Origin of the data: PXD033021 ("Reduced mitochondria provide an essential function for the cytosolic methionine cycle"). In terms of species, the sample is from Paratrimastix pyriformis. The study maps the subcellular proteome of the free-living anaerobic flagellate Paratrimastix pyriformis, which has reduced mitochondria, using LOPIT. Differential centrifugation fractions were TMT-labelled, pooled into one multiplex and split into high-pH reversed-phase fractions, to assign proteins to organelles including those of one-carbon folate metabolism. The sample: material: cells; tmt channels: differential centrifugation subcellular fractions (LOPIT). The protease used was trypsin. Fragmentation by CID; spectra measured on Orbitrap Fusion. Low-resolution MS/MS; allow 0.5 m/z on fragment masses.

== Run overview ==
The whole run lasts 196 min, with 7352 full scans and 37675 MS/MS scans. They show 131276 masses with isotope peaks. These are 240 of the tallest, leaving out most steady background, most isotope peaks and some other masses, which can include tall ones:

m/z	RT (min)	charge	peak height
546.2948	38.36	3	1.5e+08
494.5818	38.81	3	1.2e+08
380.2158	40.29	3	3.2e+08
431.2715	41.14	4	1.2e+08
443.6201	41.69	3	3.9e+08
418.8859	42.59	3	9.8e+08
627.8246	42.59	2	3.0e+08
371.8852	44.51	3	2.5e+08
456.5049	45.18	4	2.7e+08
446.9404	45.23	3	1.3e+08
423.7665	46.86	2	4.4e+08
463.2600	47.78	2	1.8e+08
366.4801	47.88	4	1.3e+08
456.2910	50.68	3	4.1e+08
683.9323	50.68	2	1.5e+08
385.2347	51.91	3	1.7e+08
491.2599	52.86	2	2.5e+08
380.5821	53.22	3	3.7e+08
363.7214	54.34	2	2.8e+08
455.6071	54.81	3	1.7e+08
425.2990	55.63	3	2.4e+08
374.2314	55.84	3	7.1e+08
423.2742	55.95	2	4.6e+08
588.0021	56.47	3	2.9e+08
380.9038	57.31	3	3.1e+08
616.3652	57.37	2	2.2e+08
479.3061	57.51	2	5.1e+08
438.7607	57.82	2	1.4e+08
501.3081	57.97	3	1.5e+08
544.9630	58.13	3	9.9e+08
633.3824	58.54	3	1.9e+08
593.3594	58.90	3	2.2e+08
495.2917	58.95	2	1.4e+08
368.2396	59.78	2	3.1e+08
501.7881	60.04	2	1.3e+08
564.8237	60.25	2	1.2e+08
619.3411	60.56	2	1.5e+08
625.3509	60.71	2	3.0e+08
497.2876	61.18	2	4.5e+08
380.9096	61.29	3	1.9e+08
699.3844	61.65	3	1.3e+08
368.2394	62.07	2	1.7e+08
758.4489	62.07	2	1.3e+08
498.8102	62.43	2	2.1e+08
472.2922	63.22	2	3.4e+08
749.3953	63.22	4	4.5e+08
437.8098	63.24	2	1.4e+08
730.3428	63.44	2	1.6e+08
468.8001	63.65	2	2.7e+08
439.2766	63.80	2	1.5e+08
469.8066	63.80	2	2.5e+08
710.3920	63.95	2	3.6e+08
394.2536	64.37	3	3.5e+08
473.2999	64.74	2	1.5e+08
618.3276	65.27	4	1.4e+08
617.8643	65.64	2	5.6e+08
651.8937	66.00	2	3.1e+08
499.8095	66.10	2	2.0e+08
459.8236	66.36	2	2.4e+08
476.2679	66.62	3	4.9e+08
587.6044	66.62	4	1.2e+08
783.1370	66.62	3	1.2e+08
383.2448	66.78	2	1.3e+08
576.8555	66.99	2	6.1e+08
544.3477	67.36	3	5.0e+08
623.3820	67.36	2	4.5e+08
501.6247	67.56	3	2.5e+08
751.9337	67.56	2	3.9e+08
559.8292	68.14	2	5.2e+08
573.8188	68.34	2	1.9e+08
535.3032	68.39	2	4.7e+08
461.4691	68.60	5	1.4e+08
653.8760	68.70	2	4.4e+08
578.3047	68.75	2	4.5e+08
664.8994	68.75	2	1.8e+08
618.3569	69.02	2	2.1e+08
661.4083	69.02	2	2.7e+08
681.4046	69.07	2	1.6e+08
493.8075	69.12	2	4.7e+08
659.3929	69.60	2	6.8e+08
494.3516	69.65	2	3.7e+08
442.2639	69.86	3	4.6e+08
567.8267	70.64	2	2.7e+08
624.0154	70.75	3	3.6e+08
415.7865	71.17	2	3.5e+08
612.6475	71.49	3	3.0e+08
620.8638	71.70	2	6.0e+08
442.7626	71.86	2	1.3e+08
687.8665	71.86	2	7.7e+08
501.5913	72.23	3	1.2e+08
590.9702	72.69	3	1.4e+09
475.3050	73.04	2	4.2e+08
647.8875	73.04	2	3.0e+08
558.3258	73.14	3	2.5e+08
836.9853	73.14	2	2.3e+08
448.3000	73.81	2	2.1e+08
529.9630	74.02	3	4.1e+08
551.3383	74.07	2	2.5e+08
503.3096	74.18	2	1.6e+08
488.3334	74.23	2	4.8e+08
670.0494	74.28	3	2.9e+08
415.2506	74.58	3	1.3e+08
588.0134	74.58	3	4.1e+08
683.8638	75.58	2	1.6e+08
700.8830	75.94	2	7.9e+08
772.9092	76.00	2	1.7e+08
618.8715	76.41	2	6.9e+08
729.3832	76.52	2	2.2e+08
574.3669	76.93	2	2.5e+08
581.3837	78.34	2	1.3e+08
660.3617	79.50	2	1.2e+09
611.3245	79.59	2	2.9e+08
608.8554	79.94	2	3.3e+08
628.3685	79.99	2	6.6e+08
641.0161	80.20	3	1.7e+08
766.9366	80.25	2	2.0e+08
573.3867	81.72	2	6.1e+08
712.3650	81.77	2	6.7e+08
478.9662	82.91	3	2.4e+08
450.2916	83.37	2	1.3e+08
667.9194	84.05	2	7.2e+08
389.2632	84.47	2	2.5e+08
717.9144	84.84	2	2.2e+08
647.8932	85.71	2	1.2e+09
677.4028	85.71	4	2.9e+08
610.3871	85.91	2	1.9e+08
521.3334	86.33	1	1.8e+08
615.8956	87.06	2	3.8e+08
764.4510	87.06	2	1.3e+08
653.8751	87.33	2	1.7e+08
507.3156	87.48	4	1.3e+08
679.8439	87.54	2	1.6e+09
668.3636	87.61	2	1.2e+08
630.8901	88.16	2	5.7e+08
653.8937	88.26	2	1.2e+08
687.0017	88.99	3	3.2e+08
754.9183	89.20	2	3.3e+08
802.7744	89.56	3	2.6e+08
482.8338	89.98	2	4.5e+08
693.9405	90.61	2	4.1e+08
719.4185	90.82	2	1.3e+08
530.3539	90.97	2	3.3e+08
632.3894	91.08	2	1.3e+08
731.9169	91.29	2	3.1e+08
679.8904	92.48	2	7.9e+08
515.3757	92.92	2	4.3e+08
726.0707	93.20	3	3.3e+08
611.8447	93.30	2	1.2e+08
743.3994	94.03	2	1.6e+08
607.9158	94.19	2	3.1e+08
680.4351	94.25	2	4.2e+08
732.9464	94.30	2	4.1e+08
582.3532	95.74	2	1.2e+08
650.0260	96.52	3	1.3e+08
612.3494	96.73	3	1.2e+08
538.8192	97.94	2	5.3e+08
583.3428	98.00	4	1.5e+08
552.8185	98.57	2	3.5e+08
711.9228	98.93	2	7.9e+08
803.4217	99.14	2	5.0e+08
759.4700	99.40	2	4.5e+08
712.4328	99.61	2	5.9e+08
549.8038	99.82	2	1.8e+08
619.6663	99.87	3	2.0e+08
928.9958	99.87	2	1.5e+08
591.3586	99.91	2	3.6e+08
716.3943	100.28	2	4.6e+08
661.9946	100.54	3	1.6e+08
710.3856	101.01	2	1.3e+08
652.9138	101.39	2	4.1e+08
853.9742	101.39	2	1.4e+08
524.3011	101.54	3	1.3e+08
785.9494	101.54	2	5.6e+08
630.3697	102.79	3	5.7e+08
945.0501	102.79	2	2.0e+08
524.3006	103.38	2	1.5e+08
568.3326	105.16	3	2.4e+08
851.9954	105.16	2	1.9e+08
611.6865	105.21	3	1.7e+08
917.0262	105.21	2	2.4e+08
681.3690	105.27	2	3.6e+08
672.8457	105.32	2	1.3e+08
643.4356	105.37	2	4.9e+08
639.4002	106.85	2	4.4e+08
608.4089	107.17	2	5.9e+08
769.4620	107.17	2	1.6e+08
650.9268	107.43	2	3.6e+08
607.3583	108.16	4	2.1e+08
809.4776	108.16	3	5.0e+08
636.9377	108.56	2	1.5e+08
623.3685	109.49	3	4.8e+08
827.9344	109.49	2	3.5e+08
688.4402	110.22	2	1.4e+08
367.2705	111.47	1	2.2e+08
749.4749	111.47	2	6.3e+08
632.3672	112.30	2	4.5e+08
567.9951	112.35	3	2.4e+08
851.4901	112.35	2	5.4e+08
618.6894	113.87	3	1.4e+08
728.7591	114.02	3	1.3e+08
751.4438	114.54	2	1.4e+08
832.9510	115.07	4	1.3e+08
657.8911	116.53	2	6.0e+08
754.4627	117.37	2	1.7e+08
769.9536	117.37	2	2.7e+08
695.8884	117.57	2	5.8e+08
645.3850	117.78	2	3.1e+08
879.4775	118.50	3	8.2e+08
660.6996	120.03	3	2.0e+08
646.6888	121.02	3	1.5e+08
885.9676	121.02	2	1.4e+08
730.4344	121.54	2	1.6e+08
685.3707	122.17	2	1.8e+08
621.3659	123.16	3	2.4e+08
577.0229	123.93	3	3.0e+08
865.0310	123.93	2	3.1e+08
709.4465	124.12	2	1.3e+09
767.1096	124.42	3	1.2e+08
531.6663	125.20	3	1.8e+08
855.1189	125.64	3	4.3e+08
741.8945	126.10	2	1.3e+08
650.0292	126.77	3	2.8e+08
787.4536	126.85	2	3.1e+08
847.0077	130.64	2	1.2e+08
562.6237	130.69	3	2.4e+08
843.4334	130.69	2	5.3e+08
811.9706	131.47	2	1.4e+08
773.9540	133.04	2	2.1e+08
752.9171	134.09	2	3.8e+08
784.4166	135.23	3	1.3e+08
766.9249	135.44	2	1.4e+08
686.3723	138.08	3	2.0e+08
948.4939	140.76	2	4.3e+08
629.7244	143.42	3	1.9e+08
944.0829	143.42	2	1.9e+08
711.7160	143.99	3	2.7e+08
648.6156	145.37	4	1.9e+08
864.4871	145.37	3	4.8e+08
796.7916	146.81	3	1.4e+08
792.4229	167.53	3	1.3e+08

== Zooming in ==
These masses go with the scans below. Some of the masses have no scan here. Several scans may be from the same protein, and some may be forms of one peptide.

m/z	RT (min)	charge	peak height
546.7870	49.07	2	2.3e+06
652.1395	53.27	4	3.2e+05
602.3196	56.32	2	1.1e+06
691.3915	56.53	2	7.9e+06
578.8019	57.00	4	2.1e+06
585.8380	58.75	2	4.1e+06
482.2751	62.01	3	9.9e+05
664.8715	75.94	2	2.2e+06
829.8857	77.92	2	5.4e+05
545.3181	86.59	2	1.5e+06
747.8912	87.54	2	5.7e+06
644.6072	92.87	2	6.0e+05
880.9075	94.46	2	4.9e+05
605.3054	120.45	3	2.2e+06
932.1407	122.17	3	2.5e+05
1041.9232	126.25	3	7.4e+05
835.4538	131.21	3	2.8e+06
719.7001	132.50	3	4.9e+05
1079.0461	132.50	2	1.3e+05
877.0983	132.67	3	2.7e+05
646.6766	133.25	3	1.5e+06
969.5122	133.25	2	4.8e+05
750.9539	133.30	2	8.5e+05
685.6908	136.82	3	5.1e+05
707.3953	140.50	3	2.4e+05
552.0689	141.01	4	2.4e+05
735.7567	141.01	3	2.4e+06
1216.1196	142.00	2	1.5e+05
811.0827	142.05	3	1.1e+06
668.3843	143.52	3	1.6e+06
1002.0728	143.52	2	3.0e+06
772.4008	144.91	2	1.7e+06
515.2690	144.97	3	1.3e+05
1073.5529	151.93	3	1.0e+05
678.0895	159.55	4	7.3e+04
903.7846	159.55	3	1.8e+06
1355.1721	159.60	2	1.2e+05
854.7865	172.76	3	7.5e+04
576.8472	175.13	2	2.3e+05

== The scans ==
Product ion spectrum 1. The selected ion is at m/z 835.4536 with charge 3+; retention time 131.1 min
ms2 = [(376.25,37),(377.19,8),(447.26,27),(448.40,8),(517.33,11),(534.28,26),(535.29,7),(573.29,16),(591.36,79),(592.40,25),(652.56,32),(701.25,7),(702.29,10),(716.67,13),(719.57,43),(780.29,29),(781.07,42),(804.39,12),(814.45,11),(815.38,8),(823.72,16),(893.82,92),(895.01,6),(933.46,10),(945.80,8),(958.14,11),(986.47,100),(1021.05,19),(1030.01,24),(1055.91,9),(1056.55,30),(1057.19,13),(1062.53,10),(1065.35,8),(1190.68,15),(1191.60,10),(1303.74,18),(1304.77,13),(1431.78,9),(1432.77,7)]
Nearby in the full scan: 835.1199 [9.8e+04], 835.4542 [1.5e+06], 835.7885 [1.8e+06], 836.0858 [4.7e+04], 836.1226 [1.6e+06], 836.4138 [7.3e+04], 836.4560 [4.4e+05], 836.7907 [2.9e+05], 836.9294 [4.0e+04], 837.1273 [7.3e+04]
Call: [TMT6plex]-MGVTGEEEQLQQIIQGSAK[TMT6plex]
Estimated confidence: firm
Other contenders: n/a
Protein: Alcohol dehydrogenase (PAPYR_3898, A0ABQ8UKW2)
Assignments:
  376.25 y1
  447.26 y2
  534.28 y3
  591.36 y4
  719.57 y5
  517.33 b3
  804.39 b6
  933.46 b7
  1062.53 b8
  1190.68 b9
  1303.74 b10
  652.56 b10++
  1431.78 b11
  716.67 b11++
  780.29 b12++
  893.82 b14++
  986.47 b16++
  1030.01 b17++
  1065.35 b18++
  573.29 y4-H2O
  814.45 y6-H2O
  377.19 y1 13C
  448.40 y2 13C
  535.29 y3 13C
  592.40 y4 13C
  1191.60 b9 13C
  1304.77 b10 13C
  1432.77 b11 13C

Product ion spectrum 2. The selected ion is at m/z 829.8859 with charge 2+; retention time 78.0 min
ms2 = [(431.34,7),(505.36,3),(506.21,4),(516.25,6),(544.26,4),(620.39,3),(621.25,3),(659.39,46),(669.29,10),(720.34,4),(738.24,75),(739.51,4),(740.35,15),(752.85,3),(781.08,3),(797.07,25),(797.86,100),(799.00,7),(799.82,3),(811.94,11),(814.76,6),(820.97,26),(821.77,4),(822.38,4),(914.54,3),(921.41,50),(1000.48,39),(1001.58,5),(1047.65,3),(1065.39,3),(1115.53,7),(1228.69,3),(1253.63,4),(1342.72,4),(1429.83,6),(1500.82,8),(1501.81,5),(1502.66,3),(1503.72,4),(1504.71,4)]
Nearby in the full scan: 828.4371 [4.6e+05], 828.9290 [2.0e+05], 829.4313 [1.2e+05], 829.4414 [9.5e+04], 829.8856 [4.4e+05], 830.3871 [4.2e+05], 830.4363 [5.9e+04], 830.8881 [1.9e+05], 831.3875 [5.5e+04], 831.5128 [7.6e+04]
Call: [TMT6plex]-SNIDFDGSMGGSSR
Estimated confidence: firm
Other contenders: n/a
Protein: Saposin B-type domain-containing protein (PAPYR_13540, A0ABQ8UH61)
Assignments:
  738.24 y8
  1000.48 y10
  1115.53 y11
  1228.69 y12
  1342.72 y13
  431.34 b2
  544.26 b3
  659.39 b4
  921.41 b6
  1065.39 b8
  1253.63 b10
  720.34 y8-H2O
  1047.65 b8-H2O
  516.25 a3
  820.97 parent-H2O++
  1001.58 y10 13C

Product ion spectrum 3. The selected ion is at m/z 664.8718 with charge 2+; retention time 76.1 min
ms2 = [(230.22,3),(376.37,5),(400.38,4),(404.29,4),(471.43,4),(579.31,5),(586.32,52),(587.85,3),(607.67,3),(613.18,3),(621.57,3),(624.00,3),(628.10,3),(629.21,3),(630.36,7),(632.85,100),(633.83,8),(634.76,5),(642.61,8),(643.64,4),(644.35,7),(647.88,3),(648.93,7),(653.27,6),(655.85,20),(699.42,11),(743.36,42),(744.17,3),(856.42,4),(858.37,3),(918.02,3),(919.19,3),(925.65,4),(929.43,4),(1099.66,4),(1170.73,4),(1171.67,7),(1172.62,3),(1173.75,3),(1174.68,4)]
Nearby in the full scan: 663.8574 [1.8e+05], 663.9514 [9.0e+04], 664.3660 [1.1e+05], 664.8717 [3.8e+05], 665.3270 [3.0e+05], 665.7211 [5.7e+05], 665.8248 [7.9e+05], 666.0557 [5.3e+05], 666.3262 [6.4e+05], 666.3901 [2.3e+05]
Call: [TMT6plex]-GLADLPEQTR
Estimated confidence: firm
Other contenders: n/a
Protein: Uncharacterized protein (PAPYR_13322, A0ABQ8U0H6)
Assignments:
  404.29 y3
  630.36 y5
  743.36 y6
  858.37 y7
  929.43 y8
  400.38 b2
  471.43 b3
  586.32 b4
  699.42 b5
  925.65 b7
  655.85 parent-H2O++
  744.17 y6 13C

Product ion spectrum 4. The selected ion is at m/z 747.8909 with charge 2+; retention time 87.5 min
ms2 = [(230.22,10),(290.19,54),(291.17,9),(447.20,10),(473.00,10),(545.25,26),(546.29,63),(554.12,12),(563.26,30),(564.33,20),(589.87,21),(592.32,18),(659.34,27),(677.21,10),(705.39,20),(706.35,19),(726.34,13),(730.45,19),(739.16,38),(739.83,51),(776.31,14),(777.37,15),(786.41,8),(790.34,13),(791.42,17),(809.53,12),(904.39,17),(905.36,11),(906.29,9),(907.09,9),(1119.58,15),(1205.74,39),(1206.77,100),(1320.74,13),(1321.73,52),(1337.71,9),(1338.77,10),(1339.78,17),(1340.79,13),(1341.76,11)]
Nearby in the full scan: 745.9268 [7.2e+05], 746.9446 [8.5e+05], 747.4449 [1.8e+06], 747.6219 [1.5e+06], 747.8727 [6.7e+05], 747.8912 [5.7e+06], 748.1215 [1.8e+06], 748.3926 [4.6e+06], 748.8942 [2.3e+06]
Call: [TMT6plex]-FNTIAQSVDDR
Estimated confidence: firm
Other contenders: n/a
Protein: Glutamate--cysteine ligase (PAPYR_11496, A0ABQ8U3N8)
Assignments:
  290.19 y2
  790.34 y7
  592.32 b3
  705.39 b4
  776.31 b5
  904.39 b6
  1205.74 b9
  1320.74 b10
  739.16 parent-H2O++
  739.83 parent-NH3++
  905.36 b6 13C

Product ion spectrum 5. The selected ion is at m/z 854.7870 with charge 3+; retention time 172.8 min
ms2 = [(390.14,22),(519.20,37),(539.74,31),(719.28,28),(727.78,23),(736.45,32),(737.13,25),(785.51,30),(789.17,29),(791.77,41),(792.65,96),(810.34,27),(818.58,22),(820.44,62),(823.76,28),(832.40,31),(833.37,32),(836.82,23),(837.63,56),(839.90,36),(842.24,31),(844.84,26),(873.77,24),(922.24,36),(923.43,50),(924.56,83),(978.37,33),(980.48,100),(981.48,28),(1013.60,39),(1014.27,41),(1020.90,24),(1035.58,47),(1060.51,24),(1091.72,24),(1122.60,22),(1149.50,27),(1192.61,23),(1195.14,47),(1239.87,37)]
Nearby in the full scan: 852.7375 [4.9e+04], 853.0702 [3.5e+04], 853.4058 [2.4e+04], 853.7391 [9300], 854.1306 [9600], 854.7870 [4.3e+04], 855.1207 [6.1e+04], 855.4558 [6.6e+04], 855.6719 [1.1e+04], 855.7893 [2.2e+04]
Call: [TMT6plex]-VYGFGGLGPPPAEIMQSILC[Carbamidomethyl]AR
Estimated confidence: good
Other contenders: n/a
Protein: Solute carrier family 35 member E3 (PAPYR_10838, A0ABQ8U7Y5)
Assignments:
  519.20 y4
  719.28 y6
  978.37 y8
  791.77 y14++
  820.44 y15++
  810.34 b6
  923.43 b7
  980.48 b8
  736.45 b13++
  792.65 b14++
  922.24 b16++
  1060.51 b9-NH3
  1013.60 b18-H2O++
  727.78 b13-H2O++ or b13-NH3++
  981.48 b8 13C

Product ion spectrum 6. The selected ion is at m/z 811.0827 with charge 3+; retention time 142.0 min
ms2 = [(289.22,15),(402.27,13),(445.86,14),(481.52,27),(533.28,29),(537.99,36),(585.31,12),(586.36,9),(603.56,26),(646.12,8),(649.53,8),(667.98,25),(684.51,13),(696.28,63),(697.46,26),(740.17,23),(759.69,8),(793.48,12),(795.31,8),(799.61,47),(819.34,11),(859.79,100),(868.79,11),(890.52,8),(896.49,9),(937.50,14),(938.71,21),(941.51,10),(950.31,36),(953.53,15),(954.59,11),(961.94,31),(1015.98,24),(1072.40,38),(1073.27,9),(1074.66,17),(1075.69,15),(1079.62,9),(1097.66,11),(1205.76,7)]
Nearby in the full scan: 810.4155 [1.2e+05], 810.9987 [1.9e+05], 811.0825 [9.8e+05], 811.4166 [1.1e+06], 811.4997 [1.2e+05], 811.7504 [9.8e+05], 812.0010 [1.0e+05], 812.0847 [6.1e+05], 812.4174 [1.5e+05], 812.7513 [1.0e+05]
Call: [TMT6plex]-FLGNSAAALMEGSGTVYMINR
Estimated confidence: firm
Other contenders: n/a
Protein: Oxysterol-binding protein-related protein 8 (PAPYR_5827, A0ABQ8UJ28)
Assignments:
  289.22 y2
  402.27 y3
  533.28 y4
  795.31 y6
  896.49 y7
  953.53 y8
  1097.66 y10
  890.52 b7
  1074.66 b9
  537.99 b9++
  1205.76 b10
  603.56 b10++
  667.98 b11++
  740.17 b13++
  868.79 b16++
  950.31 b17++
  1015.98 b18++
  1072.40 b19++
  859.79 b16-H2O++
  696.28 y5 or b12++
  954.59 y8 13C

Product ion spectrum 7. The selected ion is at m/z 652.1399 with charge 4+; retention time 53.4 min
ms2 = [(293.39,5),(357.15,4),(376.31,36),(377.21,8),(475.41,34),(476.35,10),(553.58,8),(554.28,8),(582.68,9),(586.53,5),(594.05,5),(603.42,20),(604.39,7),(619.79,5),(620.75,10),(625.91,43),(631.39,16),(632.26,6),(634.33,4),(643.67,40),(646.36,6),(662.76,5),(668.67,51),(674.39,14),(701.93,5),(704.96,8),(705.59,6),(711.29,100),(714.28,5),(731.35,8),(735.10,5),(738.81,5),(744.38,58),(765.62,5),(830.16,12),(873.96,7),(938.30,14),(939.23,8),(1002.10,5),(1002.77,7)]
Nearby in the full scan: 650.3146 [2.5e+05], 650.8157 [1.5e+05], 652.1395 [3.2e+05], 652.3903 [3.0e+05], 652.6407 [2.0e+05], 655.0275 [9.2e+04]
Call: [TMT6plex]-K[TMT6plex]K[TMT6plex]LESQQESEQQVK[TMT6plex]
Estimated confidence: good
Other contenders: n/a
Protein: RNA helicase (PAPYR_7785, A0ABQ8UFG0)
Assignments:
  376.31 y1
  475.41 y2
  603.42 y3
  731.35 y4
  765.62 b7++
  830.16 b8++
  582.68 b9+++
  938.30 b10++
  625.91 b10+++
  1002.10 b11++
  668.67 b11+++
  711.29 b12+++
  744.38 b13+++
  377.21 y1 13C
  476.35 y2 13C
  604.39 y3 13C

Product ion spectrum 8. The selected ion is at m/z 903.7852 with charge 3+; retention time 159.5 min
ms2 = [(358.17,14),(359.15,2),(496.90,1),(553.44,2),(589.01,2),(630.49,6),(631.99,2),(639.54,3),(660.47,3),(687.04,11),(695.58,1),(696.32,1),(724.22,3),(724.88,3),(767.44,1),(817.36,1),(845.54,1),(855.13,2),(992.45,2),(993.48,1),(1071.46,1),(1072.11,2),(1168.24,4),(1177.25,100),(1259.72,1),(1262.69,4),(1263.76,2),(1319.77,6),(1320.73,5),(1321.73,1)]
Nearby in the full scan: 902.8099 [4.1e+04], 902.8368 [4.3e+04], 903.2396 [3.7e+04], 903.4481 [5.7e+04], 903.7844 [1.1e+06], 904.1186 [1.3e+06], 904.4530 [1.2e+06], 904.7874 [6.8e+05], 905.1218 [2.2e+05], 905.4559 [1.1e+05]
Call: [TMT6plex]-EIEEDFLATIGPDEDHTPIPLE
Estimated confidence: good
Other contenders: n/a
Protein: Dynein intermediate chain 2 (PAPYR_5578, A0ABQ8UHD0)
Assignments:
  358.17 y3
  1262.69 y11
  1319.77 y12
  660.47 y12++
  992.45 b6
  553.44 b7++
  724.22 b11++
  687.04 b10-H2O++
  993.48 b6 13C
  1263.76 y11 13C
  1320.73 y12 13C

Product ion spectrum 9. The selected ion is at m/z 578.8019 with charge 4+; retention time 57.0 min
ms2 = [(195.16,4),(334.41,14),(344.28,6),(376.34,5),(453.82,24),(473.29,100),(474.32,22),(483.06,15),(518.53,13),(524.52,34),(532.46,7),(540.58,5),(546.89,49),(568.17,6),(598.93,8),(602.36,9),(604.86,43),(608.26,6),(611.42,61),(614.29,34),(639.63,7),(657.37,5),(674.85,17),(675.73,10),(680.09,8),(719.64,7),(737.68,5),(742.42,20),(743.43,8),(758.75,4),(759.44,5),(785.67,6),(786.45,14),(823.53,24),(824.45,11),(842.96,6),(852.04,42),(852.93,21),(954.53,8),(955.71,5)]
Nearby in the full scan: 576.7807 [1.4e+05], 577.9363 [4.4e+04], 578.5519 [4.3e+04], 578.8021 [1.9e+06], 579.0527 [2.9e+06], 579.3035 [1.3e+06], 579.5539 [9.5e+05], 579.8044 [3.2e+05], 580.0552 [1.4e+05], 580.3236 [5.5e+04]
Call: [TMT6plex]-NPVAMPDHEGAPAEGHPK[TMT6plex]
Estimated confidence: firm
Other contenders: n/a
Protein: DOCK family protein (PAPYR_8545, A0ABQ8UEL1)
Assignments:
  376.34 y1
  473.29 y2
  334.41 y4++
  483.06 y7++
  546.89 y9++
  680.09 y11++
  453.82 y11+++
  737.68 y12++
  524.52 y13+++
  568.17 y14+++
  344.28 b1
  540.58 b3
  742.42 b5
  954.53 b7
  639.63 b10++
  674.85 b11++
  758.75 b13++
  823.53 b14++
  614.29 b16+++
  518.53 y8++ or y13-H2O+++
  611.42 b4 or y10++
  474.32 y2 13C
  743.43 b5 13C
  955.71 b7 13C

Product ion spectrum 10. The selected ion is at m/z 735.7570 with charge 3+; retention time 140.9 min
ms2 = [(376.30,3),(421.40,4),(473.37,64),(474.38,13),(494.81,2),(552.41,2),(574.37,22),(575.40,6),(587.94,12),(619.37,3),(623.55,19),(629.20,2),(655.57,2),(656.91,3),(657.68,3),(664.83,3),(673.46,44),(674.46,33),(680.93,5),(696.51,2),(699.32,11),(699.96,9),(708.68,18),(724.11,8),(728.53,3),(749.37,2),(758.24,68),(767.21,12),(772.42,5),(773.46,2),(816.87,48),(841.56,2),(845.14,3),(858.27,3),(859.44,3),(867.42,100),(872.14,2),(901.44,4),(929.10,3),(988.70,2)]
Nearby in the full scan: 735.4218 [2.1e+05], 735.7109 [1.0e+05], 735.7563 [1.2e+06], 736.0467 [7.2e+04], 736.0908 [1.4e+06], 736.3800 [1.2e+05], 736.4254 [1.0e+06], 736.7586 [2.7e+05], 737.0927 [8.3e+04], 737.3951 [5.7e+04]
Call: [TMT6plex]-SPSQVLFDAATSVVTPK[TMT6plex]
Estimated confidence: firm
Other contenders: n/a
Protein: Oxysterol-binding protein-related protein 8 (PAPYR_5827, A0ABQ8UJ28)
Assignments:
  376.30 y1
  473.37 y2
  574.37 y3
  673.46 y4
  772.42 y5
  728.53 b5
  988.70 b7
  587.94 b9++
  623.55 b10++
  767.21 b13++
  816.87 b14++
  867.42 b15++
  664.83 b11-H2O++
  758.24 b13-H2O++
  474.38 y2 13C
  575.40 y3 13C
  773.46 y5 13C

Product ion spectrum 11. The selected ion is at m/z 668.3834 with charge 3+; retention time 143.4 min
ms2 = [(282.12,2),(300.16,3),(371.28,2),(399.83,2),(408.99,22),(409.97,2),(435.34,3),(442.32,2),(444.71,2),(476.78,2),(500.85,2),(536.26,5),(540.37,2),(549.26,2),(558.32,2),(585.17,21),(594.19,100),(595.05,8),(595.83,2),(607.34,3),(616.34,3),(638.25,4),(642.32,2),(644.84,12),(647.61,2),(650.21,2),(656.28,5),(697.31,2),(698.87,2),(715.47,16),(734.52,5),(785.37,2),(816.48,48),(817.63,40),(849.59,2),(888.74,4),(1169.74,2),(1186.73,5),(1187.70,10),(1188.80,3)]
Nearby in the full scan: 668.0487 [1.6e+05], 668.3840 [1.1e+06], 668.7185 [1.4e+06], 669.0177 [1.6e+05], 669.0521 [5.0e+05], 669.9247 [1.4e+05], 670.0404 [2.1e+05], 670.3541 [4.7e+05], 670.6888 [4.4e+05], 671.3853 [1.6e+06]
Call: [TMT6plex]-LVSSVTPSDAPLATFLR
Estimated confidence: firm
Other contenders: n/a
Protein: DOCK family protein (PAPYR_8545, A0ABQ8UEL1)
Assignments:
  435.34 y3
  536.26 y4
  607.34 y5
  888.74 y8
  1187.70 y11
  644.84 y12++
  442.32 b2
  616.34 b4
  715.47 b5
  816.48 b6
  408.99 b6++
  558.32 b9++
  1186.73 b10
  698.87 b12++
  734.52 b13++
  549.26 b9-H2O++
  849.59 b15-H2O++
  585.17 b10-H2O++ or y11-H2O++
  594.19 b10++ or y11++
  1188.80 y11 13C

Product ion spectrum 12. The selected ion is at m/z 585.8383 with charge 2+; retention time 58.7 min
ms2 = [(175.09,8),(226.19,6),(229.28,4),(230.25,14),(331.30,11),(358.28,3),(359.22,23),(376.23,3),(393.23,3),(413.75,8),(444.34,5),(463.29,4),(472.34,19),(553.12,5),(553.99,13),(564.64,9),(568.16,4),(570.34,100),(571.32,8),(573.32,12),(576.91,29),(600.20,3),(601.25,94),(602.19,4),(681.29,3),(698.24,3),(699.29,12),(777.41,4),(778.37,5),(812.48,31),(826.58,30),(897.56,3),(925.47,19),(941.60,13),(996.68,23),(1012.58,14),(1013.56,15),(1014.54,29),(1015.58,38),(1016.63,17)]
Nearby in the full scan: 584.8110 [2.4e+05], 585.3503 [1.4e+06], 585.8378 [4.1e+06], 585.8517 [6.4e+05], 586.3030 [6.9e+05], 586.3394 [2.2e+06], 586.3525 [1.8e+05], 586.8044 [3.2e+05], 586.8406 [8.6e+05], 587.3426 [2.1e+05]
Call: [TMT6plex]-EIEPQVAR
Estimated confidence: firm
Other contenders: n/a
Protein: Glutamate--cysteine ligase (PAPYR_11496, A0ABQ8U3N8)
Assignments:
  175.09 y1
  570.34 y5
  699.29 y6
  812.48 y7
  359.22 b1
  472.34 b2
  601.25 b3
  826.58 b5
  925.47 b6
  996.68 b7
  229.28 y2-NH3
  331.30 a1
  444.34 a2
  573.32 a3
  897.56 a6
  576.91 parent-H2O++
  571.32 y5 13C
  602.19 b3 13C

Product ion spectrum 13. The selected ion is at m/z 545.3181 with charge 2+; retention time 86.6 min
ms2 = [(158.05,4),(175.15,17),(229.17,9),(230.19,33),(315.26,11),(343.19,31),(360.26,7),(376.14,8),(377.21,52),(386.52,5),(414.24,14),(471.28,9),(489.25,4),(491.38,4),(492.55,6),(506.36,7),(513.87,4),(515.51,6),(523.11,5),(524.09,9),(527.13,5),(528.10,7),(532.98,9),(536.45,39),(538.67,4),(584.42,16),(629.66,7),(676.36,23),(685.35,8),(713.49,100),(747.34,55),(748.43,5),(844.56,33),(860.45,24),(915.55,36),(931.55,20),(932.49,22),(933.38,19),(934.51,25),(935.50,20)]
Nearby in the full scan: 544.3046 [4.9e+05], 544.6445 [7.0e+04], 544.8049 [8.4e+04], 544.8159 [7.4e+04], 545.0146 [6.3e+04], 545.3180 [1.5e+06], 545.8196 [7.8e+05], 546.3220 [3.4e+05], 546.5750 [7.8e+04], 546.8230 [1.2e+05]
Call: [TMT6plex]-LAGLEMAR
Estimated confidence: firm
Other contenders: n/a
Protein: non-specific serine/threonine protein kinase (PAPYR_9450, A0ABQ8U8A2)
Assignments:
  175.15 y1
  377.21 y3
  506.36 y4
  676.36 y6
  747.34 y7
  343.19 b1
  414.24 b2
  471.28 b3
  584.42 b4
  713.49 b5
  844.56 b6
  915.55 b7
  158.05 y1-NH3
  229.17 y2-NH3
  360.26 y3-NH3
  489.25 y4-NH3
  315.26 a1
  536.45 parent-H2O++
  748.43 y7 13C

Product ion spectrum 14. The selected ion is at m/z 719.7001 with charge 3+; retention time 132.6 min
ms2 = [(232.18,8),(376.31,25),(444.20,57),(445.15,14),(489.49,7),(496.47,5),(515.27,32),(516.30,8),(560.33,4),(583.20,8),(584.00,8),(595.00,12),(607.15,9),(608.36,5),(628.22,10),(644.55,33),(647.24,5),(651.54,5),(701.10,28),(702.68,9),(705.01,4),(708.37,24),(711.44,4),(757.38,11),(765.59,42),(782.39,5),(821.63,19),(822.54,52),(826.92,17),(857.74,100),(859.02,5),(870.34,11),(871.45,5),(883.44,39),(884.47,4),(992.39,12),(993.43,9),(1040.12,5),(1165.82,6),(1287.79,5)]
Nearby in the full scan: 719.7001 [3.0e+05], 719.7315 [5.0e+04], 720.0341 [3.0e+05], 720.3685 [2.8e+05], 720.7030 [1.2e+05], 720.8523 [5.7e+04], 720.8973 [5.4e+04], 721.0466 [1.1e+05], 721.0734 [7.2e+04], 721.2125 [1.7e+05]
Call: [TMT6plex]-DFDPC[Carbamidomethyl]QPVVLELAPDGR
Estimated confidence: firm
Other contenders: n/a
Protein: Phosphoglycerate-bisphosphoglycerate mutase (PAPYR_149, A0ABQ8UUZ8)
Assignments:
  232.18 y2
  444.20 y4
  515.27 y5
  628.22 y6
  757.38 y7
  870.34 y8
  1165.82 y11
  583.20 y11++
  647.24 y12++
  607.15 b3
  992.39 b6
  595.00 b8++
  1287.79 b9
  644.55 b9++
  701.10 b10++
  765.59 b11++
  821.63 b12++
  857.74 b13++
  445.15 y4 13C
  516.30 y5 13C
  871.45 y8 13C
  993.43 b6 13C

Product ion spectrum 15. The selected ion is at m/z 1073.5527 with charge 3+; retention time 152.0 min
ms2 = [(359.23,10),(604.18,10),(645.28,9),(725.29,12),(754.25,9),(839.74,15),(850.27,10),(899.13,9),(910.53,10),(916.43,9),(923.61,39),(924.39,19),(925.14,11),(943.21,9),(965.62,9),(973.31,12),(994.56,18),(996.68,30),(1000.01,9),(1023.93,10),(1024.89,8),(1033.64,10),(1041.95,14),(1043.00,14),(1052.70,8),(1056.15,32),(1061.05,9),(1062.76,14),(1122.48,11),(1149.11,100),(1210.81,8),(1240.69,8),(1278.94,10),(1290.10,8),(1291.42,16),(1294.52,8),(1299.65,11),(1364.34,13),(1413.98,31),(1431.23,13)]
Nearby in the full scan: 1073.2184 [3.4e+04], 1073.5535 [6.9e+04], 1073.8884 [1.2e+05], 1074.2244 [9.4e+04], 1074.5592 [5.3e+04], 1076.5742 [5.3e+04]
Call: unidentified

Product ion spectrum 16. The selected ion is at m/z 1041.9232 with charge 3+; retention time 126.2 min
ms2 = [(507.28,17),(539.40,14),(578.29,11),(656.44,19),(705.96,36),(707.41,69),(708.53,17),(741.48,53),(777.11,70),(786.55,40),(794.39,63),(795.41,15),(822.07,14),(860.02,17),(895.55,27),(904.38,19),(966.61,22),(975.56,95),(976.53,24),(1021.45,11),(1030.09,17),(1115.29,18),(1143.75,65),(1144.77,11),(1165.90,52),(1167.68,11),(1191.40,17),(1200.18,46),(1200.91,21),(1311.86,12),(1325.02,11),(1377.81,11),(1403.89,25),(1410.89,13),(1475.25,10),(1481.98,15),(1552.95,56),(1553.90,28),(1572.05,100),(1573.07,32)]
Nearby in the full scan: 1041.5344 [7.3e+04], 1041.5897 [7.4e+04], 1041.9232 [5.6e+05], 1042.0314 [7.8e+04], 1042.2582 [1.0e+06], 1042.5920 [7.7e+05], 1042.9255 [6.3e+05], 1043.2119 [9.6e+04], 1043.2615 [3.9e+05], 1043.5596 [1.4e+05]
Call: no confident match

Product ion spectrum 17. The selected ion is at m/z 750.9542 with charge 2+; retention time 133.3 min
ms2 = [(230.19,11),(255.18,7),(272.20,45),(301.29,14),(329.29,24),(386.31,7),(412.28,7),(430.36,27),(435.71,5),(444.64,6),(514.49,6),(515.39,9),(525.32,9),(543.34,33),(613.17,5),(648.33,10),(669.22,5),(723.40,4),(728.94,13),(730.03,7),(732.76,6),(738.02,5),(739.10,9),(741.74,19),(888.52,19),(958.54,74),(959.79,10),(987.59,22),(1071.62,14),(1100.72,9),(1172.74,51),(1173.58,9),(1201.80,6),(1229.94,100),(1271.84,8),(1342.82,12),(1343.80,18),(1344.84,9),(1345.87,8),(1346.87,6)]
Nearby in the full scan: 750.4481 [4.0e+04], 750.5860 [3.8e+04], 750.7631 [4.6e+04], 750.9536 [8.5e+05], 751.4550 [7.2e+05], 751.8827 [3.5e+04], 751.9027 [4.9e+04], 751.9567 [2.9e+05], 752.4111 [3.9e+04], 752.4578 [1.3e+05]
Call: [TMT6plex]-VTLPTFVLEPR
Estimated confidence: firm
Other contenders: n/a
Protein: Oxysterol-binding protein-related protein 8 (PAPYR_5827, A0ABQ8UJ28)
Assignments:
  272.20 y2
  514.49 y4
  958.54 y8
  1071.62 y9
  1172.74 y10
  329.29 b1
  430.36 b2
  543.34 b3
  888.52 b6
  987.59 b7
  1100.72 b8
  1229.94 b9
  255.18 y2-NH3
  412.28 b2-H2O
  525.32 b3-H2O
  723.40 b5-H2O
  301.29 a1
  515.39 a3
  1201.80 a9
  1173.58 y10 13C

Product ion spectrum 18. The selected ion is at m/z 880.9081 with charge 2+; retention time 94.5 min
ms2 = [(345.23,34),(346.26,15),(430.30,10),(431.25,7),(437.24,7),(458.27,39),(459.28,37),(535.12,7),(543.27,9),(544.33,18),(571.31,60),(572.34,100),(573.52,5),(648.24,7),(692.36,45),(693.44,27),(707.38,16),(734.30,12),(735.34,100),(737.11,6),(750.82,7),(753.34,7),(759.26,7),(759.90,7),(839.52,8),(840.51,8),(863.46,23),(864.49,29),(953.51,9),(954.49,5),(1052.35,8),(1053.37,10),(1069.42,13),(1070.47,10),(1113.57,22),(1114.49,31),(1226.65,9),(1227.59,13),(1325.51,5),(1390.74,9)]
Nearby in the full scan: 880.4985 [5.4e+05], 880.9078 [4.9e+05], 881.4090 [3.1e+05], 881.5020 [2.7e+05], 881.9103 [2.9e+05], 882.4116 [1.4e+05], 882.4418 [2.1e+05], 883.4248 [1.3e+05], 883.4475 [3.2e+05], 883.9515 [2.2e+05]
Call: NEQYIC[Carbamidomethyl]NFPSAYVR
Estimated confidence: good
Other contenders: n/a
Protein: Oxysterol-binding protein-related protein 8 (PAPYR_5827, A0ABQ8UJ28)
Assignments:
  437.24 y3
  692.36 y6
  839.52 y7
  953.51 y8
  1113.57 y9
  1226.65 y10
  759.26 y12++
  535.12 b4
  648.24 b5
  1069.42 b8
  1052.35 b8-NH3
  954.49 y8 13C
  1070.47 b8 13C

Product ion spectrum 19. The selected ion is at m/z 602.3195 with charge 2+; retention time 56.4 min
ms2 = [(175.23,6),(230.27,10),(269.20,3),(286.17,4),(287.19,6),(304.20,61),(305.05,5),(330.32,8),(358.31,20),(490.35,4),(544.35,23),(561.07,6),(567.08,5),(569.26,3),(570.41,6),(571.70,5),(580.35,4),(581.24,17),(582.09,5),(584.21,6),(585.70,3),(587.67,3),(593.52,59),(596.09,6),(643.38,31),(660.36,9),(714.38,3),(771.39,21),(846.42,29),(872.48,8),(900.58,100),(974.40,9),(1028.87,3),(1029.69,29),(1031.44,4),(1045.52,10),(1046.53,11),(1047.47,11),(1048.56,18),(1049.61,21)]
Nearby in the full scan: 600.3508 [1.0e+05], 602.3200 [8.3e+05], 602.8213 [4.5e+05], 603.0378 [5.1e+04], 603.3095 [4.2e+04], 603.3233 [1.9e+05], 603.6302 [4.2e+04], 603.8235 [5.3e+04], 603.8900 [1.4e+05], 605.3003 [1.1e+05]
Call: [TMT6plex]-QWVQEER
Estimated confidence: firm
Other contenders: n/a
Protein: NYN domain-containing protein (PAPYR_2716, A0ABQ8UR02)
Assignments:
  175.23 y1
  304.20 y2
  660.36 y5
  846.42 y6
  358.31 b1
  544.35 b2
  643.38 b3
  771.39 b4
  900.58 b5
  1029.69 b6
  286.17 y2-H2O
  287.19 y2-NH3
  330.32 a1
  872.48 a5
  593.52 parent-H2O++

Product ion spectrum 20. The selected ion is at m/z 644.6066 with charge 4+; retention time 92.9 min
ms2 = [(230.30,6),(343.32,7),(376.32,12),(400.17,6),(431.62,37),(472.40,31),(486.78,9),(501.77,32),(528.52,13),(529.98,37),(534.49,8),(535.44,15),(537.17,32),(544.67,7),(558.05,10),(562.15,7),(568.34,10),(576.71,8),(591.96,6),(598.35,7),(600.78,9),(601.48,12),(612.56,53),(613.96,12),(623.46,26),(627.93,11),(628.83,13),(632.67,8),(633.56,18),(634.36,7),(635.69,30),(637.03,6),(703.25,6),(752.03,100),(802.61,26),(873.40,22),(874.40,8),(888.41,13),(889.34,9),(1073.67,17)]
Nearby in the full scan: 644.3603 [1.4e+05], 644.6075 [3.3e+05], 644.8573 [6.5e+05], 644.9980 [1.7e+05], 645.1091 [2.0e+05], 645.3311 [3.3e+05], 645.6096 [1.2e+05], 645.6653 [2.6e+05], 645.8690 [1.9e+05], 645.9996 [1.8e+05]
Call: unassigned

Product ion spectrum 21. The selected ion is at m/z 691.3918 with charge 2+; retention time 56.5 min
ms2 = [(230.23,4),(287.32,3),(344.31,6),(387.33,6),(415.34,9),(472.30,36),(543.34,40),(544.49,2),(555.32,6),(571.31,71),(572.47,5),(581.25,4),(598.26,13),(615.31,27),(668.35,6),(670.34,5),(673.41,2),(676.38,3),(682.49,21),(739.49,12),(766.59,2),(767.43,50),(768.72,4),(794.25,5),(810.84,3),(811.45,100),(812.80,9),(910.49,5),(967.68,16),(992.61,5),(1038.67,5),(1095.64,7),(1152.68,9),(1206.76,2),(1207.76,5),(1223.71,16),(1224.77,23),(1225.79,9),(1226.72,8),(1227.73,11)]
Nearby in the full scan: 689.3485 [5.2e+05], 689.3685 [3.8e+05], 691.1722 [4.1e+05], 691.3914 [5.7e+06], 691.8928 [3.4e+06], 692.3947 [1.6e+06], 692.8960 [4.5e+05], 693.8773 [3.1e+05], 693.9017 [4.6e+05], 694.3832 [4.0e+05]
Call: [TMT6plex]-GGAGVPVPQSGAR
Estimated confidence: firm
Other contenders: n/a
Protein: Saposin B-type domain-containing protein (PAPYR_13540, A0ABQ8UH61)
Assignments:
  615.31 y6
  811.45 y8
  910.49 y9
  967.68 y10
  1038.67 y11
  1095.64 y12
  287.32 b1
  344.31 b2
  415.34 b3
  472.30 b4
  571.31 b5
  668.35 b6
  767.43 b7
  992.61 b9
  1207.76 b12
  598.26 y6-NH3
  387.33 a3
  543.34 a5
  739.49 a7
  682.49 parent-H2O++
  572.47 b5 13C

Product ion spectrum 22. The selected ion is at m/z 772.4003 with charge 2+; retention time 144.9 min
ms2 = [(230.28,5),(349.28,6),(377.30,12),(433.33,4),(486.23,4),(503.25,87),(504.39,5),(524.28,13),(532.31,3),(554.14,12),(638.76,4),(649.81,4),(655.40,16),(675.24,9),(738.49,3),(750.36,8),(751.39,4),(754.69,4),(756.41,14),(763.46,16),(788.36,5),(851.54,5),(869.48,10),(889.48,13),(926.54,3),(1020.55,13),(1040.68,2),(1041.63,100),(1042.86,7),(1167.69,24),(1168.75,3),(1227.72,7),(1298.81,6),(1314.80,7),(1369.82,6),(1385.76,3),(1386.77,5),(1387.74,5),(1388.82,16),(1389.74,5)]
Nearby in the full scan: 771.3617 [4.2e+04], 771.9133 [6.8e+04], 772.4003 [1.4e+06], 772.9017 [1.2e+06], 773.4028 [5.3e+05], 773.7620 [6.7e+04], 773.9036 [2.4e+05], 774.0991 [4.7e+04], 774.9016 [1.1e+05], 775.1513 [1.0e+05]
Call: [TMT6plex]-FFMTIGDWAAR
Estimated confidence: firm
Other contenders: n/a
Protein: Dynein intermediate chain 2 (PAPYR_5578, A0ABQ8UHD0)
Assignments:
  503.25 y4
  675.24 y6
  788.36 y7
  889.48 y8
  1020.55 y9
  1167.69 y10
  377.30 b1
  524.28 b2
  655.40 b3
  756.41 b4
  869.48 b5
  926.54 b6
  1041.63 b7
  1227.72 b8
  1298.81 b9
  1369.82 b10
  486.23 y4-NH3
  738.49 b4-H2O
  851.54 b5-H2O
  349.28 a1
  763.46 parent-H2O++
  504.39 y4 13C
  1168.75 y10 13C

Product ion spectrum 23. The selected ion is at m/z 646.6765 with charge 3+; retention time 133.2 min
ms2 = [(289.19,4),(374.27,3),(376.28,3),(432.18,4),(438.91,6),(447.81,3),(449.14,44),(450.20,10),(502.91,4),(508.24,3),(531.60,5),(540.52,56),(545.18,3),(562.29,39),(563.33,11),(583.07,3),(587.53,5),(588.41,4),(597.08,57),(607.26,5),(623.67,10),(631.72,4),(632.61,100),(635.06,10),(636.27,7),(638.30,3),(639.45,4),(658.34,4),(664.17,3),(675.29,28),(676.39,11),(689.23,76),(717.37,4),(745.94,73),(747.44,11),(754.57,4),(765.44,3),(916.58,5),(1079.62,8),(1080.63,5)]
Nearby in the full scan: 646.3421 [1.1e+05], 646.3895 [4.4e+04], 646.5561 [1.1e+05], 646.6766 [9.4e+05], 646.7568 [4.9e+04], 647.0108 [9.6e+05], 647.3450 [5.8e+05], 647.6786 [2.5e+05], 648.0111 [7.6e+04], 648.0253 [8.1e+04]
Call: [TMT6plex]-FMVGTEQGLALLC[Carbamidomethyl]NR
Estimated confidence: firm
Other contenders: n/a
Protein: Dynein intermediate chain 2 (PAPYR_5578, A0ABQ8UHD0)
Assignments:
  289.19 y2
  449.14 y3
  562.29 y4
  675.29 y5
  916.58 y8
  587.53 y10++
  508.24 b2
  607.26 b3
  664.17 b4
  765.44 b5
  1079.62 b8
  540.52 b8++
  597.08 b9++
  632.61 b10++
  689.23 b11++
  432.18 y3-NH3
  545.18 y4-NH3
  658.34 y5-NH3
  747.44 b5-H2O
  502.91 b7-H2O++
  450.20 y3 13C
  563.33 y4 13C
  676.39 y5 13C
  1080.63 b8 13C

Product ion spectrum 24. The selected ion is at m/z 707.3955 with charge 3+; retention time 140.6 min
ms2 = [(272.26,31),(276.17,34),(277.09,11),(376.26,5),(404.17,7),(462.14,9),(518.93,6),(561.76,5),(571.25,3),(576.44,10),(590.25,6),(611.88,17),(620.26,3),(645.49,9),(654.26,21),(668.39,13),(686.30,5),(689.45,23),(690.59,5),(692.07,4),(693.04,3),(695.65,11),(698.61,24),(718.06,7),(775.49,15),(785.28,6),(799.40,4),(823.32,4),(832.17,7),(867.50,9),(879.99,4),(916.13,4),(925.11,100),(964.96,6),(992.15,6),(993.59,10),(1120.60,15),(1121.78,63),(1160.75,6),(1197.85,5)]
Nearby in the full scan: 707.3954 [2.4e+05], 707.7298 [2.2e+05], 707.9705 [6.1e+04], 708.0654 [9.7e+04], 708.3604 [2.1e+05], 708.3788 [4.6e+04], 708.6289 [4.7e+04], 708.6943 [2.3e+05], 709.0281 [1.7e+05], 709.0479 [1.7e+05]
Call: [TMT6plex]-AAFAVPHLDAIVDLADPR
Estimated confidence: firm
Other contenders: n/a
Protein: Serine/threonine-protein kinase CTR1 (PAPYR_292, A0ABQ8UVC4)
Assignments:
  272.26 y2
  571.25 y5
  686.30 y6
  785.28 y7
  590.25 b4
  689.45 b5
  462.14 b7++
  576.44 b9++
  611.88 b10++
  718.06 b12++
  775.49 b13++
  832.17 b14++
  867.50 b15++
  925.11 b16++
  916.13 b16-H2O++
  690.59 b5 13C

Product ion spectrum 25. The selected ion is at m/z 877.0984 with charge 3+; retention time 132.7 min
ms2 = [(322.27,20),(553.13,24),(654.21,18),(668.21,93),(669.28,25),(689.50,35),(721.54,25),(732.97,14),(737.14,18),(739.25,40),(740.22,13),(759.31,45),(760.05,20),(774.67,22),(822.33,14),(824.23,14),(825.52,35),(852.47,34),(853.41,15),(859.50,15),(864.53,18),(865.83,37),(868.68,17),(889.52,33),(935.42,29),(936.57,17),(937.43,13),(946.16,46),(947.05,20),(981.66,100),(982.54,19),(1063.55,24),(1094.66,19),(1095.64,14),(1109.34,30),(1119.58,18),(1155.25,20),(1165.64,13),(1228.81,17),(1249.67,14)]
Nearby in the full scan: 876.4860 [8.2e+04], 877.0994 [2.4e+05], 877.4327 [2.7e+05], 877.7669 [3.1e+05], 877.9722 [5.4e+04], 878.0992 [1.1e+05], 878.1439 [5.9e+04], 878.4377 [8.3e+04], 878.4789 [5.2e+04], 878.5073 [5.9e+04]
Call: [TMT6plex]-AYEGTAIQGEGASALELADC[Carbamidomethyl]AFR
Estimated confidence: firm
Other contenders: n/a
Protein: Serine/threonine-protein kinase CTR1 (PAPYR_292, A0ABQ8UVC4)
Assignments:
  322.27 y2
  553.13 y4
  668.21 y5
  739.25 y6
  852.47 y7
  1094.66 y9
  1165.64 y10
  822.33 b6
  935.42 b7
  1063.55 b8
  1249.67 b10
  689.50 b12++
  732.97 b13++
  889.52 b16++
  946.16 b17++
  759.31 b14-H2O++
  981.66 b18++ or y8
  669.28 y5 13C
  740.22 y6 13C
  853.41 y7 13C
  936.57 b7 13C
  1095.64 y9 13C

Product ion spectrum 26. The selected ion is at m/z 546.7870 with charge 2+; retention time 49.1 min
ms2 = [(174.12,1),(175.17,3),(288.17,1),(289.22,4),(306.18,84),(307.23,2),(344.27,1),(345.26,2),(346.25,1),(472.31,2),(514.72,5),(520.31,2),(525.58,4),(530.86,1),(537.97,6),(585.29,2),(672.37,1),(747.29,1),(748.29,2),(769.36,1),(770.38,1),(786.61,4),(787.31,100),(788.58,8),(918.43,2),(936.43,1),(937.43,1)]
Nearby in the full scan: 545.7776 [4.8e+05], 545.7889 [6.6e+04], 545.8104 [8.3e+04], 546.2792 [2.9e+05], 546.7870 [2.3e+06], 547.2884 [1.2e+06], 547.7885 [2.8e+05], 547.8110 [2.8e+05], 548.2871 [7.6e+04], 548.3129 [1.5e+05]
Call: [TMT6plex]-NQLSDMR
Estimated confidence: firm
Other contenders: n/a
Protein: non-specific serine/threonine protein kinase (PAPYR_9450, A0ABQ8U8A2)
Assignments:
  175.17 y1
  306.18 y2
  344.27 b1
  472.31 b2
  672.37 b4
  787.31 b5
  918.43 b6
  289.22 y2-NH3
  537.97 parent-H2O++

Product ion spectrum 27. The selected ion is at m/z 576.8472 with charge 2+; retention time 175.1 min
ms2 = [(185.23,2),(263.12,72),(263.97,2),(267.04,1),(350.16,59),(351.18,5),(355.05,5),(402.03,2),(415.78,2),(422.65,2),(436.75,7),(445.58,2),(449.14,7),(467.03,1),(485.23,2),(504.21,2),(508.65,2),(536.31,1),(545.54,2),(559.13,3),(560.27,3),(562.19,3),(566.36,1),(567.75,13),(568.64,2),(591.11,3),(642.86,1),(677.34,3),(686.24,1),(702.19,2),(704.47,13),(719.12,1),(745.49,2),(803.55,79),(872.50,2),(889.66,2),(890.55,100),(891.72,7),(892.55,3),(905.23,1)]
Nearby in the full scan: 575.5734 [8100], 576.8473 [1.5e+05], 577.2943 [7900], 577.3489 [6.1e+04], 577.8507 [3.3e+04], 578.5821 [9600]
Call: [TMT6plex]-TLFLVSPF
Estimated confidence: firm
Other contenders: n/a
Protein: Phosphoglycerate-bisphosphoglycerate mutase (PAPYR_149, A0ABQ8UUZ8)
Assignments:
  263.12 y2
  350.16 y3
  449.14 y4
  562.19 y5
  704.47 b4
  803.55 b5
  890.55 b6
  872.50 b6-H2O
  567.75 parent-H2O++
  351.18 y3 13C
  891.72 b6 13C

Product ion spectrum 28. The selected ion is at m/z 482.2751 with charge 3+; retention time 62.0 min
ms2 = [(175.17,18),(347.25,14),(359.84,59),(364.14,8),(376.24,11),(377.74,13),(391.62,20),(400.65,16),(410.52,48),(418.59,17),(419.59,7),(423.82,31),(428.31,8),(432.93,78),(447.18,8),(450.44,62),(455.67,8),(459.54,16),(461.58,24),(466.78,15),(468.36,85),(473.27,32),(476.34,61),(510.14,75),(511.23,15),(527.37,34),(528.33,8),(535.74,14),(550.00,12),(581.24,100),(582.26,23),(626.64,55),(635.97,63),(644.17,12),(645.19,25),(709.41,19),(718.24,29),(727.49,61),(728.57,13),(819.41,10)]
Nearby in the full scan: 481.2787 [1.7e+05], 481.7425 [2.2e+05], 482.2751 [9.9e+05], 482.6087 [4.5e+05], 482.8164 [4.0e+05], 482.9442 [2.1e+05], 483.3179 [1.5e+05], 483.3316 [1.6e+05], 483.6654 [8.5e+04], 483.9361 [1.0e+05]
Call: [TMT6plex]-VVVVTHAYGDR
Estimated confidence: firm
Other contenders: n/a
Protein: Phosphatidylinositol N-acetylglucosaminyltransferase subunit A (PAPYR_3416, A0ABQ8UMI8)
Assignments:
  175.17 y1
  347.25 y3
  510.14 y4
  581.24 y5
  718.24 y6
  359.84 y6++
  819.41 y7
  410.52 y7++
  428.31 b2
  527.37 b3
  727.49 b5
  364.14 b5++
  432.93 b6++
  468.36 b7++
  635.97 b10++
  709.41 b5-H2O
  423.82 b6-H2O++
  459.54 b7-H2O++ or y8++
  550.00 b8++ or y10-H2O++
  476.34 parent-H2O+++
  511.23 y4 13C
  528.33 b3 13C
  582.26 y5 13C
  728.57 b5 13C

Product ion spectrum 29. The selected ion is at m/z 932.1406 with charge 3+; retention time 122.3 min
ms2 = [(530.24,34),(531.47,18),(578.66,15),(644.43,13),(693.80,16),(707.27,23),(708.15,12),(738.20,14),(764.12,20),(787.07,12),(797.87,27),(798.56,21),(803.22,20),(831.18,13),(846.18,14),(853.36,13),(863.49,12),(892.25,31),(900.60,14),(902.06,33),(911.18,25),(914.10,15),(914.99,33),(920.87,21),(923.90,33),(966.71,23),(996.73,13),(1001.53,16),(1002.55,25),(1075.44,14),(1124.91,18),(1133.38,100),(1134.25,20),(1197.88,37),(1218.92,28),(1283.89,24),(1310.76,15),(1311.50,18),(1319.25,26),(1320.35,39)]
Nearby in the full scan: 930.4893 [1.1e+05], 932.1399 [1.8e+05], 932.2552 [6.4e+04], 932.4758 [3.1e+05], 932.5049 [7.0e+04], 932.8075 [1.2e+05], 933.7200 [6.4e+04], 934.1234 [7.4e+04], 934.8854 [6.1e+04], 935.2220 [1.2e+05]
Call: [TMT6plex]-ENGIC[Carbamidomethyl]PVREELYNQAFDEIIR
Estimated confidence: firm
Other contenders: n/a
Protein: RNA helicase (PAPYR_7785, A0ABQ8UFG0)
Assignments:
  863.49 y7
  996.73 y16++
  1218.92 y20++
  803.22 b5
  707.27 b10++
  764.12 b11++
  902.06 b13++
  966.71 b14++
  1075.44 b16++
  1197.88 b18++
  1310.76 b20++
  530.24 y4 or b3
  1133.38 y18++ or b17++

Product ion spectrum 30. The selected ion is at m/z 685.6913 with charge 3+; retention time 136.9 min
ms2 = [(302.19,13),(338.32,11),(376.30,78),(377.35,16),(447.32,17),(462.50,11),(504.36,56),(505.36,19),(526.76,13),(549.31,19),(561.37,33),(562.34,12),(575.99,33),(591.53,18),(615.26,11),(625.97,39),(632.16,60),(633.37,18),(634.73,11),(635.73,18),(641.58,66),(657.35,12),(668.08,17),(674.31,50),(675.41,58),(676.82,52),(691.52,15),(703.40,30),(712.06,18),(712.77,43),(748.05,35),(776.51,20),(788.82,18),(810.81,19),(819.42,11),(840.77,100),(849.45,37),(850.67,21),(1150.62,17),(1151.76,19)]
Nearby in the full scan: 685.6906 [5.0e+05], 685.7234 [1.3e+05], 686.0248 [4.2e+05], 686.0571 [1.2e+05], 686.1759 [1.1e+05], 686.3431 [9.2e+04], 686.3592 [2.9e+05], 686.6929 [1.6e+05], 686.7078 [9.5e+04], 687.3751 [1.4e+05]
Call: [TMT6plex]-NGFMGIWDMAAQQK[TMT6plex]
Estimated confidence: good
Other contenders: n/a
Protein: Dynein intermediate chain 2 (PAPYR_5578, A0ABQ8UHD0)
Assignments:
  376.30 y1
  504.36 y2
  703.40 y4
  849.45 b6
  1150.62 b8
  575.99 b8++
  641.58 b9++
  676.82 b10++
  712.77 b11++
  776.51 b12++
  840.77 b13++
  668.08 b10-H2O++
  377.35 y1 13C
  505.36 y2 13C

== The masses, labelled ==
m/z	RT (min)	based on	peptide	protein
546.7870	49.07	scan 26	[TMT6plex]-NQLSDMR	non-specific serine/threonine protein kinase (A0ABQ8U8A2)
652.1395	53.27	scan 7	[TMT6plex]-K[TMT6plex]K[TMT6plex]LESQQESEQQVK[TMT6plex]	RNA helicase (A0ABQ8UFG0)
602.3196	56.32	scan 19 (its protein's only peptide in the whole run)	[TMT6plex]-QWVQEER	NYN domain-containing protein (A0ABQ8UR02) (rests on one peptide)
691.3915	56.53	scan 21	[TMT6plex]-GGAGVPVPQSGAR	Saposin B-type domain-containing protein (A0ABQ8UH61)
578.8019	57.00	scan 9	[TMT6plex]-NPVAMPDHEGAPAEGHPK[TMT6plex]	DOCK family protein (A0ABQ8UEL1)
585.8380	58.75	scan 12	[TMT6plex]-EIEPQVAR	Glutamate--cysteine ligase (A0ABQ8U3N8)
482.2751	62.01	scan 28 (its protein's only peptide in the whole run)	[TMT6plex]-VVVVTHAYGDR	Phosphatidylinositol N-acetylglucosaminyltransferase subunit A (A0ABQ8UMI8) (rests on one peptide)
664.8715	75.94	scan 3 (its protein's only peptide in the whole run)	[TMT6plex]-GLADLPEQTR	Uncharacterized protein (A0ABQ8U0H6) (rests on one peptide)
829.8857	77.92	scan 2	[TMT6plex]-SNIDFDGSMGGSSR	Saposin B-type domain-containing protein (A0ABQ8UH61)
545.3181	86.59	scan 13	[TMT6plex]-LAGLEMAR	non-specific serine/threonine protein kinase (A0ABQ8U8A2)
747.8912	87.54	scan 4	[TMT6plex]-FNTIAQSVDDR	Glutamate--cysteine ligase (A0ABQ8U3N8)
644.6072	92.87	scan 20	no label	-
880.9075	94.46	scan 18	NEQYIC[Carbamidomethyl]NFPSAYVR	Oxysterol-binding protein-related protein 8 (A0ABQ8UJ28)
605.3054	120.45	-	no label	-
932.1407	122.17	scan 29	[TMT6plex]-ENGIC[Carbamidomethyl]PVREELYNQAFDEIIR	RNA helicase (A0ABQ8UFG0)
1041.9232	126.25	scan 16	no label	-
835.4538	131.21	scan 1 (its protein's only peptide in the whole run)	[TMT6plex]-MGVTGEEEQLQQIIQGSAK[TMT6plex]	Alcohol dehydrogenase (A0ABQ8UKW2) (rests on one peptide)
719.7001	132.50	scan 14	[TMT6plex]-DFDPC[Carbamidomethyl]QPVVLELAPDGR	Phosphoglycerate-bisphosphoglycerate mutase (A0ABQ8UUZ8)
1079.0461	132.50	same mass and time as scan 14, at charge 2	[TMT6plex]-DFDPC[Carbamidomethyl]QPVVLELAPDGR	Phosphoglycerate-bisphosphoglycerate mutase (A0ABQ8UUZ8)
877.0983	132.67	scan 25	[TMT6plex]-AYEGTAIQGEGASALELADC[Carbamidomethyl]AFR	Serine/threonine-protein kinase CTR1 (A0ABQ8UVC4)
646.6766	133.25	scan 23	[TMT6plex]-FMVGTEQGLALLC[Carbamidomethyl]NR	Dynein intermediate chain 2 (A0ABQ8UHD0)
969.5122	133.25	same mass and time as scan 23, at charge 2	[TMT6plex]-FMVGTEQGLALLC[Carbamidomethyl]NR	Dynein intermediate chain 2 (A0ABQ8UHD0)
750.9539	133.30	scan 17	[TMT6plex]-VTLPTFVLEPR	Oxysterol-binding protein-related protein 8 (A0ABQ8UJ28)
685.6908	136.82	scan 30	[TMT6plex]-NGFMGIWDMAAQQK[TMT6plex]	Dynein intermediate chain 2 (A0ABQ8UHD0)
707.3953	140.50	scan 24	[TMT6plex]-AAFAVPHLDAIVDLADPR	Serine/threonine-protein kinase CTR1 (A0ABQ8UVC4)
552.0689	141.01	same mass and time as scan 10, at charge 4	[TMT6plex]-SPSQVLFDAATSVVTPK[TMT6plex]	Oxysterol-binding protein-related protein 8 (A0ABQ8UJ28)
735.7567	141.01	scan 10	[TMT6plex]-SPSQVLFDAATSVVTPK[TMT6plex]	Oxysterol-binding protein-related protein 8 (A0ABQ8UJ28)
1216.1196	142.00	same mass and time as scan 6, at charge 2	[TMT6plex]-FLGNSAAALMEGSGTVYMINR	Oxysterol-binding protein-related protein 8 (A0ABQ8UJ28)
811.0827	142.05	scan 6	[TMT6plex]-FLGNSAAALMEGSGTVYMINR	Oxysterol-binding protein-related protein 8 (A0ABQ8UJ28)
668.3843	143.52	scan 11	[TMT6plex]-LVSSVTPSDAPLATFLR	DOCK family protein (A0ABQ8UEL1)
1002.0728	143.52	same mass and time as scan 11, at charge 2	[TMT6plex]-LVSSVTPSDAPLATFLR	DOCK family protein (A0ABQ8UEL1)
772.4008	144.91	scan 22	[TMT6plex]-FFMTIGDWAAR	Dynein intermediate chain 2 (A0ABQ8UHD0)
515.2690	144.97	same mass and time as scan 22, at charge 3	[TMT6plex]-FFMTIGDWAAR	Dynein intermediate chain 2 (A0ABQ8UHD0)
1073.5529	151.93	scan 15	no label	-
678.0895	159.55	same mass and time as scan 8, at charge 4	[TMT6plex]-EIEEDFLATIGPDEDHTPIPLE	Dynein intermediate chain 2 (A0ABQ8UHD0)
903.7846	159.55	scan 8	[TMT6plex]-EIEEDFLATIGPDEDHTPIPLE	Dynein intermediate chain 2 (A0ABQ8UHD0)
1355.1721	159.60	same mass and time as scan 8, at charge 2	[TMT6plex]-EIEEDFLATIGPDEDHTPIPLE	Dynein intermediate chain 2 (A0ABQ8UHD0)
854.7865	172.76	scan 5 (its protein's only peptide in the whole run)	[TMT6plex]-VYGFGGLGPPPAEIMQSILC[Carbamidomethyl]AR	Solute carrier family 35 member E3 (A0ABQ8U7Y5) (rests on one peptide)
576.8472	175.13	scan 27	[TMT6plex]-TLFLVSPF	Phosphoglycerate-bisphosphoglycerate mutase (A0ABQ8UUZ8)

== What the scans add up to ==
- Scans 2 and 21: 2 peptides of Saposin B-type domain-containing protein (PAPYR_13540, A0ABQ8UH61). These scans cover residues 163-175 and 212-225 of its 230 residues.
- Scans 4 and 12: 2 peptides of Glutamate--cysteine ligase (PAPYR_11496, A0ABQ8U3N8). These scans cover residues 15-22 and 317-327 of its 614 residues.
- Scans 6, 10, 17 and 18: 4 peptides of Oxysterol-binding protein-related protein 8 (PAPYR_5827, A0ABQ8UJ28). These scans cover residues 86-96, 210-244 and 361-377 of its 513 residues.
- Scans 7 and 29: 2 peptides of RNA helicase (PAPYR_7785, A0ABQ8UFG0). These scans cover residues 42-55 and 1135-1155 of its 1278 residues.
- Scans 8, 22, 23 and 30: 4 peptides of Dynein intermediate chain 2 (PAPYR_5578, A0ABQ8UHD0). These scans cover residues 323-337, 369-379, 418-431 and 531-552 of its 552 residues.
- Scans 9 and 11: 2 peptides of DOCK family protein (PAPYR_8545, A0ABQ8UEL1). These scans cover residues 27-44 and 350-366 of its 1023 residues.
- Scans 13 and 26: 2 peptides of non-specific serine/threonine protein kinase (PAPYR_9450, A0ABQ8U8A2). These scans cover residues 465-471 and 811-818 of its 923 residues.
- Scans 14 and 27: 2 peptides of Phosphoglycerate-bisphosphoglycerate mutase (PAPYR_149, A0ABQ8UUZ8). These scans cover residues 149-156 and 279-295 of its 344 residues.
- Scans 24 and 25: 2 peptides of Serine/threonine-protein kinase CTR1 (PAPYR_292, A0ABQ8UVC4). These scans cover residues 1217-1239 and 1387-1404 of its 1834 residues.